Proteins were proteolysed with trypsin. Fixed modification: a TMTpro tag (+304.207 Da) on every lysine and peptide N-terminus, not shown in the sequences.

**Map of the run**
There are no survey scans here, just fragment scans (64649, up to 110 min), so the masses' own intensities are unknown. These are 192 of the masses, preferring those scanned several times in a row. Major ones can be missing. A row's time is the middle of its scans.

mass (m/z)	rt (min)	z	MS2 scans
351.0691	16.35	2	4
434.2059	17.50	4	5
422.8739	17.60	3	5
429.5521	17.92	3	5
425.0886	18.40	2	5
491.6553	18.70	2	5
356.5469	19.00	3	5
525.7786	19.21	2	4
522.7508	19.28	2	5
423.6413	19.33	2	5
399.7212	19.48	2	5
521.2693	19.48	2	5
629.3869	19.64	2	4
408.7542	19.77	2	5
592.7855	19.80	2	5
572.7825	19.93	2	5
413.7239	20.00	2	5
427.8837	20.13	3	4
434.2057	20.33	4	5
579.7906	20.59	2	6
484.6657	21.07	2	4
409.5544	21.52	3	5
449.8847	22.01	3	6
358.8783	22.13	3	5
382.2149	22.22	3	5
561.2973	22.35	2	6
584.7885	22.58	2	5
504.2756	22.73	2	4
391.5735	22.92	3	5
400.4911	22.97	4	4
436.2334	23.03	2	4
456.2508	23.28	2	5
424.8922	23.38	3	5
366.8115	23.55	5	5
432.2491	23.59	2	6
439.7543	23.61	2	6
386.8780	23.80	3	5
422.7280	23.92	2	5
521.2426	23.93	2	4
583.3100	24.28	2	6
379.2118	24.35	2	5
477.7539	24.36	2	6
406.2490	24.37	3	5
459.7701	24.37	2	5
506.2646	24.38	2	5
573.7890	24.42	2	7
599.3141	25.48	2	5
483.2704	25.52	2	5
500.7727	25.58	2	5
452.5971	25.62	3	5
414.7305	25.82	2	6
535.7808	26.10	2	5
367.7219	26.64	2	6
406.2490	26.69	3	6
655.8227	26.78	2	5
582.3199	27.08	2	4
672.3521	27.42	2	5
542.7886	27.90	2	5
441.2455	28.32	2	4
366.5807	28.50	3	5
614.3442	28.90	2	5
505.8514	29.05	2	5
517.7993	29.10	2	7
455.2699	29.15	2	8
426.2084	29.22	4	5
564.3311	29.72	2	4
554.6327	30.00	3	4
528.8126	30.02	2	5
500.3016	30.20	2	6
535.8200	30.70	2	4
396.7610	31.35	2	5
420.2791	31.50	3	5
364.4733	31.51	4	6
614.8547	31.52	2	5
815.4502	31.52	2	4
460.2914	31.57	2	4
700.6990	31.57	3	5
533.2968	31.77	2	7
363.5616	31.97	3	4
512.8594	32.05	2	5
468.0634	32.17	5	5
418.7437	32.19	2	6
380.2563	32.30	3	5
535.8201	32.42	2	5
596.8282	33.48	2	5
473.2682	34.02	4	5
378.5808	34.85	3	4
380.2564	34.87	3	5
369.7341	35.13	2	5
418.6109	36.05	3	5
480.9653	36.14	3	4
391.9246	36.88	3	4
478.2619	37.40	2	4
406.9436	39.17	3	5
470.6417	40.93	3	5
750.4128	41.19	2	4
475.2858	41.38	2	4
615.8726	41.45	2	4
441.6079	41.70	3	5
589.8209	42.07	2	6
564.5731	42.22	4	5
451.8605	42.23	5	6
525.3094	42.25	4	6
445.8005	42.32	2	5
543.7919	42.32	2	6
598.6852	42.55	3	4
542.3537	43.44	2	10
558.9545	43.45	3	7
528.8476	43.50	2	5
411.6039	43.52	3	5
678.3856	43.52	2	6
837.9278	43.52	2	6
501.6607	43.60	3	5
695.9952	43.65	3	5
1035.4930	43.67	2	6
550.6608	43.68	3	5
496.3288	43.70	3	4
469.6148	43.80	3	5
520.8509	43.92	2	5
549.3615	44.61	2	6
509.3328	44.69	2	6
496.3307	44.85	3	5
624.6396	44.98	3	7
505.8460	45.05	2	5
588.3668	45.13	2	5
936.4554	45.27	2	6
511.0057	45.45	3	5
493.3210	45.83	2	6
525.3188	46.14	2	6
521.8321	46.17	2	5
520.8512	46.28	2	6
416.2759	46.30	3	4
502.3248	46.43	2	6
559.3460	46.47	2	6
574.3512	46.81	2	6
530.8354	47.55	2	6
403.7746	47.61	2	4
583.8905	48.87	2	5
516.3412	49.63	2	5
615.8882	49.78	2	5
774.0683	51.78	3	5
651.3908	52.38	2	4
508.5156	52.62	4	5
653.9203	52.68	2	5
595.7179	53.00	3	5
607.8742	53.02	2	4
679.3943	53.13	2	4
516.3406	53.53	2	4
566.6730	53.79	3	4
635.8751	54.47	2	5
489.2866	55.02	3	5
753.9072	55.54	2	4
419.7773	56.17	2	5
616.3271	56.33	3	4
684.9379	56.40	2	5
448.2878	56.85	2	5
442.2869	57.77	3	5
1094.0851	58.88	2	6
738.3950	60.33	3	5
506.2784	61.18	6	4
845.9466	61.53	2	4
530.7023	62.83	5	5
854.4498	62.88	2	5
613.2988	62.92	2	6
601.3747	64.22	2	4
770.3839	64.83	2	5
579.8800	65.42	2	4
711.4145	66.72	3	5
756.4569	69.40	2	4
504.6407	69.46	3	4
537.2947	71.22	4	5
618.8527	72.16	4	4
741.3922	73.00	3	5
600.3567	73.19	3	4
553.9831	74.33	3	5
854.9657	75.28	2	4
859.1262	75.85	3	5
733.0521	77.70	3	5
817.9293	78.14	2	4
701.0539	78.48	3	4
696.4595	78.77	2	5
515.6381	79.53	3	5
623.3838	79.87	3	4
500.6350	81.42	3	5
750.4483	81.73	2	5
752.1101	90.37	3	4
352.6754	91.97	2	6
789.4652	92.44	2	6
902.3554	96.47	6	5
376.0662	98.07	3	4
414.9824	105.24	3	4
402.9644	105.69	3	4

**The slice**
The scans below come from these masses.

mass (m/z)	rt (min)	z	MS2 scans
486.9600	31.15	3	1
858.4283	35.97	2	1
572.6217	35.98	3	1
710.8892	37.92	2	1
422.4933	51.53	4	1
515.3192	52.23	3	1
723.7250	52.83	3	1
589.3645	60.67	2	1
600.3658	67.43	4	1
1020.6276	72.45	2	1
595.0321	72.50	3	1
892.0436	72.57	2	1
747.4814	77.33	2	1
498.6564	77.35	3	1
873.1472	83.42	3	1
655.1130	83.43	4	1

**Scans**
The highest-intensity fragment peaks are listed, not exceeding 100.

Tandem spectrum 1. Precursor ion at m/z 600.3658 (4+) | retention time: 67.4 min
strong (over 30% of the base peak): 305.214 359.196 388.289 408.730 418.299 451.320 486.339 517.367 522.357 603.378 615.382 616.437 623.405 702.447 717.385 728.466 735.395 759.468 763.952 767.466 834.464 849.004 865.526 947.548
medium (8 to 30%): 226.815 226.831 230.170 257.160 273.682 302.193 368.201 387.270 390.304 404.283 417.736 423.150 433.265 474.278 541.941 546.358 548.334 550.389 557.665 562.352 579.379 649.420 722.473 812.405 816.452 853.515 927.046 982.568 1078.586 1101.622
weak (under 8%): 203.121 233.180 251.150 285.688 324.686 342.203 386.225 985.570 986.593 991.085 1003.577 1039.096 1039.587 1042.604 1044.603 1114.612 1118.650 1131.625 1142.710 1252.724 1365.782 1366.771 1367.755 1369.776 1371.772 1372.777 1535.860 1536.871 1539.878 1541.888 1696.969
Proposed peptide: LQGVGINDKHIEVIVR
Reliability: confident
Runners-up: nothing close
Fragment assignments: 615.382 y5, 603.378 b3, 759.468 b5, 728.466 y6, 849.004 y12²⁺, 418.299 b1, 763.952 y10²⁺, 767.466 b9²⁺, 305.214 tag ion, 486.339 y4, 702.447 b4, 865.526 y7, 546.358 b2, 649.420 y8²⁺, 927.046 y14²⁺, 557.665 b10³⁺, 433.265 y7²⁺, 390.304 a1, 387.270 y3, 1101.622 b8, 982.568 y15-NH3²⁺, 257.160 y2-NH3, 342.203 internal IEV, 991.085 y15²⁺, 986.593 b7
Another precursor seems to contribute: NTGASVLMVTAK (3+), giving 451.320 y1, 522.357 y2, 623.405 y3, 722.473 y4, 735.395 b5, 834.464 b6, 853.515 y5, 947.548 b7, 1078.586 b8

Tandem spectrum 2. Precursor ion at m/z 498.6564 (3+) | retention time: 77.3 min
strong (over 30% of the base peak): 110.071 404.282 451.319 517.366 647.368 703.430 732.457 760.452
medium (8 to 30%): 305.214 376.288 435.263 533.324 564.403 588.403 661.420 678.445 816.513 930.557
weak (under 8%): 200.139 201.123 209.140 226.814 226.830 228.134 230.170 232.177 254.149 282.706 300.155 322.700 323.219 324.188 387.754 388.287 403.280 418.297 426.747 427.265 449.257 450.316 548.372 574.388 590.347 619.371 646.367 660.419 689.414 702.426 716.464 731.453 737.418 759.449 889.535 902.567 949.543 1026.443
Proposed peptide: VIADLNLK
Reliability: confident
Runners-up: nothing close
Fragment assignments: 703.430 b4, 451.319 y1, 404.282 b1, 517.366 b2, 661.420 y3-NH3, 564.403 y2, 588.403 b3, 816.513 b5, 305.214 tag ion, 930.557 b6, 678.445 y3, 376.288 a1, 200.139 internal LN-CO, 228.134 internal LN, 300.155 internal IAD, 889.535 y5-NH3, 282.706 y2²⁺, 387.754 y4-NH3²⁺, 902.567 a6

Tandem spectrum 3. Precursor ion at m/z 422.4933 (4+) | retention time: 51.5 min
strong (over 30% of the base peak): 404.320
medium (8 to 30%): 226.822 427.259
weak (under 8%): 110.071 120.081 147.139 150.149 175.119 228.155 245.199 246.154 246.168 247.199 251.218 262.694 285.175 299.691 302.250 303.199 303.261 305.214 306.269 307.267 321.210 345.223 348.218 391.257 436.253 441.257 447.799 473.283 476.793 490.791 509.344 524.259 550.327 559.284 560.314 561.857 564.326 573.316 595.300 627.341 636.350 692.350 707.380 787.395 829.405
Proposed peptide: RHPWVFSGAVAR
Reliability: confident
Runners-up: nothing close
Fragment assignments: 441.257 b4²⁺, 490.791 b5²⁺, 110.071 H immonium, 120.081 F immonium, 560.314 y6, 345.223 y3, 473.283 y5, 175.119 y1, 636.350 b8²⁺, 564.326 b6²⁺, 246.154 y2, 348.218 b3²⁺, 305.214 tag ion, 299.691 b2²⁺, 707.380 y7, 627.341 b8-H2O²⁺

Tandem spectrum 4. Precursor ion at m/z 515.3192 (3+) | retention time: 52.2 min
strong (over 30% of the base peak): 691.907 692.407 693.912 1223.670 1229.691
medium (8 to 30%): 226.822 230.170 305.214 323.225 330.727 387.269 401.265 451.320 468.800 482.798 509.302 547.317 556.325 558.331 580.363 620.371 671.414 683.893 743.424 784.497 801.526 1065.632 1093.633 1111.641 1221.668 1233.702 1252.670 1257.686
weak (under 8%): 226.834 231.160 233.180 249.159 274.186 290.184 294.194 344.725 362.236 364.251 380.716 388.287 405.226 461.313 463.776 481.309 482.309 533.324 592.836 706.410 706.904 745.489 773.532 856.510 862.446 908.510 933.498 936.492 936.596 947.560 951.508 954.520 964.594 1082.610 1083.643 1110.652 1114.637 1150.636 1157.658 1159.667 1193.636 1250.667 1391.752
Proposed peptide: RGGLLYEK
Reliability: confident
Runners-up: nothing close
Fragment assignments: 671.414 b4-NH3, 451.320 y1, 580.363 y2, 743.424 y3, 558.331 b3-NH3, 547.317 b7²⁺, 784.497 b5-NH3, 305.214 tag ion, 1093.633 b7, 401.265 b5²⁺, 801.526 b5, 1065.632 y7-H2O, 482.798 b6²⁺, 773.532 a5, 964.594 b6, 344.725 b4²⁺, 936.596 a6, 947.560 b6-NH3, 856.510 y4, 1083.643 y7, 461.313 b1, 231.160 b1²⁺

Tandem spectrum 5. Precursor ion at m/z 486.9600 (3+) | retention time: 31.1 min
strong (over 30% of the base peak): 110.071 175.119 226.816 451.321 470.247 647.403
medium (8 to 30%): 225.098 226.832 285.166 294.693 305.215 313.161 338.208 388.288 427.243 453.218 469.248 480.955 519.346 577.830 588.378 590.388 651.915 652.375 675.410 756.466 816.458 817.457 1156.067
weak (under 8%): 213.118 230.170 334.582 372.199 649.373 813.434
Proposed peptide: LTAGHSHK
Reliability: confident
Runners-up: nothing close
Fragment assignments: 451.321 y1, 647.403 b4, 110.071 H immonium, 588.378 y2, 294.693 y2²⁺, 305.215 tag ion, 675.410 y3, 427.243 b6-H2O²⁺, 338.208 y3²⁺, 480.955 parent-H2O³⁺, 590.388 b3, 519.346 b2

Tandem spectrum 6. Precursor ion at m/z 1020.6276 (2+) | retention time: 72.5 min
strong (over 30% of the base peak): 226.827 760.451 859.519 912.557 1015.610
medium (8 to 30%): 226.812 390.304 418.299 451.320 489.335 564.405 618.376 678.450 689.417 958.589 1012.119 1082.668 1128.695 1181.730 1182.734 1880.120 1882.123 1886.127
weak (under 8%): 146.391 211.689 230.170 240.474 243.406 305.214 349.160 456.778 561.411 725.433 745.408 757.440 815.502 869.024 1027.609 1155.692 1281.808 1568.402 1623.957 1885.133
Proposed peptide: IAEAAVVGIPHNIK
Reliability: confident
Runners-up: nothing close
Fragment assignments: 912.557 y5, 859.519 b6, 1015.610 b8, 760.451 b5, 418.299 b1, 451.320 y1, 958.589 b7, 1128.695 b9, 678.450 y3, 689.417 b4, 1082.668 y7, 618.376 b3, 1182.734 y8 isotope, 489.335 b2, 1181.730 y8, 564.405 y2, 1012.119 parent-NH3²⁺, 390.304 a1, 305.214 tag ion, 815.502 y4, 349.160 internal PHN

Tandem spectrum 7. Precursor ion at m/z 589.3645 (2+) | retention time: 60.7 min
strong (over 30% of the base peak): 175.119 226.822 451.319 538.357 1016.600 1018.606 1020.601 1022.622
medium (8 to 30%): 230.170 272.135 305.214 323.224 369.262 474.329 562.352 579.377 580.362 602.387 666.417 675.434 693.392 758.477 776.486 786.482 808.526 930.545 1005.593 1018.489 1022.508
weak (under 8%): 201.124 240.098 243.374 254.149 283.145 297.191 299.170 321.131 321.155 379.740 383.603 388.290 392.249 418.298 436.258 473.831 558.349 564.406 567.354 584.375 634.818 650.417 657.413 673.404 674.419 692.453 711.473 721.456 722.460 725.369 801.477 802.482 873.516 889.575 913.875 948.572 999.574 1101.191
Proposed peptide: SLGLTLNR
Reliability: probable
Runners-up: nothing close
Fragment assignments: 175.119 y1, 776.486 b5, 675.434 b4, 562.352 b3, 305.214 tag ion, 580.362 parent-H2O²⁺, 272.135 y2-NH3, 758.477 b5-H2O, 786.482 y7, 673.404 y6, 392.249 b1, 889.575 b6, 657.413 b4-H2O
Another precursor seems to contribute: PLSAQQLAAQK (3+), giving 451.319 y1, 579.377 y2, 602.387 b3, 650.417 y3, 721.456 y4, 801.477 b5

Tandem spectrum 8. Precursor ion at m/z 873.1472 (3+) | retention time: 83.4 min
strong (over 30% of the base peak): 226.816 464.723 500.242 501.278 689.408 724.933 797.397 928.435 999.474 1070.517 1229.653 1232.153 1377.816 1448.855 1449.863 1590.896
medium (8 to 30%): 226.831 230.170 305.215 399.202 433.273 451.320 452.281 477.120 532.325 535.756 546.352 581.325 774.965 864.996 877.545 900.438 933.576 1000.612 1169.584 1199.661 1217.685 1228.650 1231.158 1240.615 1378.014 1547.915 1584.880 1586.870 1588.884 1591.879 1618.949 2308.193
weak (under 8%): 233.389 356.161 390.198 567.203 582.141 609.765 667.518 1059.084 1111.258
Proposed peptide: FESEMAAVAPSFLKPGTAR
Reliability: confident
Runners-up: nothing close
Fragment assignments: 797.397 b4, 1377.816 y10, 1070.517 b7, 501.278 y5, 689.408 y10²⁺, 1449.863 y11 isotope, 1448.855 y11, 999.474 b6, 724.933 y11²⁺, 928.435 b5, 1169.584 b8, 1240.615 b9, 581.325 b2, 1547.915 y12, 452.281 b1, 1618.949 y13, 933.576 y6, 877.545 internal PSFLK, 305.215 tag ion, 900.438 a5, 1059.084 b14²⁺

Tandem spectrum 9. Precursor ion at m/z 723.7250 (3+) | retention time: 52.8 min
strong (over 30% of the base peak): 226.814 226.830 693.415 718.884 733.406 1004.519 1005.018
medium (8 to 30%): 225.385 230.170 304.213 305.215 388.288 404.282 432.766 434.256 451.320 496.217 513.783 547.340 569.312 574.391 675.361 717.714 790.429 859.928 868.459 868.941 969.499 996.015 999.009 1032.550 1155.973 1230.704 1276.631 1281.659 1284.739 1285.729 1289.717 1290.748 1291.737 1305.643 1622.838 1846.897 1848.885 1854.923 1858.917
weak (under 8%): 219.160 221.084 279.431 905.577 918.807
Proposed peptide: ELADGLEGTDQERK
Reliability: confident
Runners-up: nothing close
Fragment assignments: 718.884 y10²⁺, 733.406 b4, 434.256 b1, 432.766 y4²⁺, 451.320 y1, 305.215 tag ion, 569.312 y7²⁺, 790.429 b5, 868.459 y13²⁺, 717.714 parent-H2O³⁺, 547.340 b2, 1032.550 b7, 859.928 b13²⁺, 304.213 y2²⁺, 1305.643 b10, 1622.838 y12

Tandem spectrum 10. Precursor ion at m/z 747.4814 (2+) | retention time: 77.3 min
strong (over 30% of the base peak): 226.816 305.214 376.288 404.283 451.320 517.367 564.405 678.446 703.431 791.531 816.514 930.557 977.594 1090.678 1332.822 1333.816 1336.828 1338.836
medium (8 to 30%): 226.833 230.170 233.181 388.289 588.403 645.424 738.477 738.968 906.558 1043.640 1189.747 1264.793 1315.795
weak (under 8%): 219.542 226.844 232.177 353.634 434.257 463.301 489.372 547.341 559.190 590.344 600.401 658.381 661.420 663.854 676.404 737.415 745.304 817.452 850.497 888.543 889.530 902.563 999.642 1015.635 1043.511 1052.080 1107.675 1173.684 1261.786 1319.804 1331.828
Same neutral mass as scan 2, in a different charge state and at about the same time. The peaks in common include scan 2's b2, b3, b4, b5, b6, y1, y2 and y3.
Proposed peptide: VIADLNLK
Reliability: confident
Runners-up: nothing close
Fragment assignments: 404.283 b1, 703.431 b4, 451.320 y1, 517.367 b2, 930.557 b6, 791.531 y4, 1090.678 y7, 305.214 tag ion, 678.446 y3, 376.288 a1, 564.405 y2, 977.594 y6, 816.514 b5, 1043.640 b7, 906.558 y5, 588.403 b3, 738.968 parent-NH3²⁺, 738.477 parent-H2O²⁺, 902.563 a6, 489.372 a2, 889.530 y5-NH3, 661.420 y3-NH3, 888.543 y5-H2O
Another precursor seems to contribute: GLDFIPPK (2+), giving 590.344 b3, 645.424 y3, 737.415 b4, 850.497 b5

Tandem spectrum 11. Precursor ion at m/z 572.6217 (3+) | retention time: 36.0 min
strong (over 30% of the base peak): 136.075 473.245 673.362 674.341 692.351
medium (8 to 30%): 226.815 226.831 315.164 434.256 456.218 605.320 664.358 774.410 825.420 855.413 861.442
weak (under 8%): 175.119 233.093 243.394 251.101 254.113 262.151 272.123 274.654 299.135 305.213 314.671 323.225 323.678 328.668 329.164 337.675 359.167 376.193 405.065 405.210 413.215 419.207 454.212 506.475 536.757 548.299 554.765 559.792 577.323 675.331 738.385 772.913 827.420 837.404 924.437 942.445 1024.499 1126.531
Proposed peptide: ENGSYSTTVPNSR
Reliability: confident
Runners-up: nothing close
Fragment assignments: 473.245 y4, 692.351 b4, 136.075 Y immonium, 674.341 b4-H2O, 673.362 y6, 861.442 y8, 456.218 y4-NH3, 774.410 y7, 605.320 b3, 855.413 b5, 434.256 b1, 664.358 a4, 548.299 b2, 942.445 b6, 924.437 b6-H2O, 675.331 b4-NH3, 175.119 y1, 328.668 y6-NH3²⁺, 1126.531 b8-H2O, 305.213 tag ion, 251.101 internal SY, 837.404 b5-H2O, 827.420 a5, 1024.499 y9, 299.135 internal PNS, 233.093 internal SY-H2O, 359.167 y3-NH3, 577.323 a3, 262.151 y2, 376.193 y3

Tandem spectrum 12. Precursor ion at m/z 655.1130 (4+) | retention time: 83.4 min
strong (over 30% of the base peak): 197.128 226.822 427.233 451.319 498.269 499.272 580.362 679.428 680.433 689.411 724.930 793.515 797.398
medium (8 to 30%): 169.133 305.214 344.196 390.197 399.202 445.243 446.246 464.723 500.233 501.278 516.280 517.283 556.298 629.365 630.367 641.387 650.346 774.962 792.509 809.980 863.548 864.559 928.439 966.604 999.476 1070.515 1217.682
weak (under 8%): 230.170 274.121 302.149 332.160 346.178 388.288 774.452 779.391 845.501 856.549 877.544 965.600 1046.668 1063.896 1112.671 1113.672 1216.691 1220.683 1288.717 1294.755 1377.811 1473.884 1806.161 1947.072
Same neutral mass as scan 8, at another charge and at about the same time. The peaks in common include that scan's b4, b5, b6, b7, y5, y10, y10²⁺ and y11²⁺.
Proposed peptide: FESEMAAVAPSFLKPGTAR
Reliability: probable
Runners-up: nothing close
Fragment assignments: 797.398 b4, 689.411 y10²⁺, 724.930 y11²⁺, 501.278 y5, 928.439 b5, 1070.515 b7, 445.243 internal PSFL, 999.476 b6, 305.214 tag ion, 650.346 b3-H2O, 809.980 y13²⁺, 779.391 b4-H2O, 877.544 internal PSFLK, 1377.811 y10, 274.121 internal MAA, 332.160 internal PSF, 845.501 y14²⁺, 1046.668 y7

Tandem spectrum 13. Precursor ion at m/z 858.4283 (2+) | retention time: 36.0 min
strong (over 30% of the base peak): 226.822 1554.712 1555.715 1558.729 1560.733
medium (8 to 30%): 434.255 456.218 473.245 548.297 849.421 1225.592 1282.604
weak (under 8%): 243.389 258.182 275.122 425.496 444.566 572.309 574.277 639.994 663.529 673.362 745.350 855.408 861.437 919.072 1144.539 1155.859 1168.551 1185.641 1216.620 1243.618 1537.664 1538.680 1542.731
The same neutral mass as scan 11, at another charge and at about the same time. Shared peaks include that scan's b1, b2, b5, y4, y6 and y8.
Proposed peptide: ENGSYSTTVPNSR
Reliability: confident
Runners-up: nothing close
Fragment assignments: 456.218 y4-NH3, 473.245 y4, 849.421 parent-H2O²⁺, 1282.604 y12, 434.255 b1, 1225.592 b9-H2O, 548.297 b2, 572.309 y5, 855.408 b5, 1144.539 b8, 1168.551 y11, 1243.618 b9, 861.437 y8, 673.362 y6

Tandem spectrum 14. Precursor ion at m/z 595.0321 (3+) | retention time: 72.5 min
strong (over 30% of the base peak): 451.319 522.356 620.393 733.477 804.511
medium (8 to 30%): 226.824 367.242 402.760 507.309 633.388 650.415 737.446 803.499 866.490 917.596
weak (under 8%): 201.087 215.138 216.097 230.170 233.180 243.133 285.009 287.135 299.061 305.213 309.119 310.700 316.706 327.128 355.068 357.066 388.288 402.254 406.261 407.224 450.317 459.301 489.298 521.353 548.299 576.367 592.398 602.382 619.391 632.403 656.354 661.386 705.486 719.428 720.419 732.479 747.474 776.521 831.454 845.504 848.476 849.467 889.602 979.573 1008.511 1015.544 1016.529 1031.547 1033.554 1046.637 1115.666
Proposed peptide: TTLLAIESQAK
Reliability: confident
Runners-up: nothing close
Fragment assignments: 804.511 b5, 620.393 b3, 522.356 y2, 733.477 b4, 451.319 y1, 737.446 y4, 633.388 y3-NH3, 917.596 b6, 507.309 b2, 866.490 y5, 650.415 y3, 216.097 internal SQ, 243.133 internal IE, 592.398 a3, 848.476 y5-H2O, 1046.637 b7, 305.213 tag ion, 406.261 b1, 720.419 y4-NH3, 705.486 a4, 602.382 b3-H2O, 632.403 y3-H2O, 776.521 a5, 489.298 b2-H2O, 889.602 a6, 287.135 internal SQA, 1115.666 b8-H2O, 849.467 y5-NH3, 215.138 internal TL, 979.573 y6

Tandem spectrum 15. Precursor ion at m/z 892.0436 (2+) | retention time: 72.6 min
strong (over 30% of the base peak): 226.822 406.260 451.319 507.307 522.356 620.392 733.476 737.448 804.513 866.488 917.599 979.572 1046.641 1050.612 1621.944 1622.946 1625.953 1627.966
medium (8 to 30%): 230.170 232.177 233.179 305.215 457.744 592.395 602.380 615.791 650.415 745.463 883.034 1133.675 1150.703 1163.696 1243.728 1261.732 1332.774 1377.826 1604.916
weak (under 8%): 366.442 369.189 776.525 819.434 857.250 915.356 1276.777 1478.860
The same neutral mass as scan 14, at another charge and at about the same time. Recurring here: that scan's b6, b7, y1, y2, y3, y4, y5 and y6.
Proposed peptide: TTLLAIESQAK
Reliability: confident
Runners-up: nothing close
Fragment assignments: 804.513 b5, 620.392 b3, 733.476 b4, 737.448 y4, 451.319 y1, 866.488 y5, 1050.612 y7, 917.599 b6, 1046.641 b7, 522.356 y2, 507.307 b2, 406.260 b1, 979.572 y6, 1163.696 y8, 305.215 tag ion, 1133.675 b8, 883.034 parent-H2O²⁺, 650.415 y3, 1261.732 b9, 1377.826 y10, 592.395 a3, 602.380 b3-H2O, 1332.774 b10, 1243.728 b9-H2O, 1276.777 y9

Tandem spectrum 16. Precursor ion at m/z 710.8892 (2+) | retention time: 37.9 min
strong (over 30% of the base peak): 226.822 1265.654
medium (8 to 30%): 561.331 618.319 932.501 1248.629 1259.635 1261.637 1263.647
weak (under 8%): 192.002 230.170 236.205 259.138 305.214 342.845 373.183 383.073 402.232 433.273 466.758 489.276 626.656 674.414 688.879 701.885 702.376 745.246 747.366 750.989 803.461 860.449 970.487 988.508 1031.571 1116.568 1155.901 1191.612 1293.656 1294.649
Proposed peptide: QQIEEVNTR
Reliability: confident
Runners-up: nothing close
Fragment assignments: 561.331 b2, 932.501 b5, 618.319 y5, 489.276 y4, 803.461 b4, 433.273 b1, 674.414 b3, 988.508 y8, 860.449 y7, 373.183 y3-NH3, 702.376 parent-NH3²⁺, 1031.571 b6, 701.885 parent-H2O²⁺, 305.214 tag ion, 747.366 y6, 970.487 y8-H2O, 259.138 y2-NH3

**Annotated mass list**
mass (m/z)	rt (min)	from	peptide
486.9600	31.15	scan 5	LTAGHSHK
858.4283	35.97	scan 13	ENGSYSTTVPNSR
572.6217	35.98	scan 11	ENGSYSTTVPNSR
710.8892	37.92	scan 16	QQIEEVNTR
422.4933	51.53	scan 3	RHPWVFSGAVAR
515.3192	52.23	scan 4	RGGLLYEK
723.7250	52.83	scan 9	ELADGLEGTDQERK
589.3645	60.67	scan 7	SLGLTLNR
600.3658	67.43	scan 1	LQGVGINDKHIEVIVR
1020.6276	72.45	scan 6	IAEAAVVGIPHNIK
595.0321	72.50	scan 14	TTLLAIESQAK
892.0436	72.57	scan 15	TTLLAIESQAK
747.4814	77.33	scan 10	VIADLNLK
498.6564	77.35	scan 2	VIADLNLK
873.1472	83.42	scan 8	FESEMAAVAPSFLKPGTAR
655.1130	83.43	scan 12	FESEMAAVAPSFLKPGTAR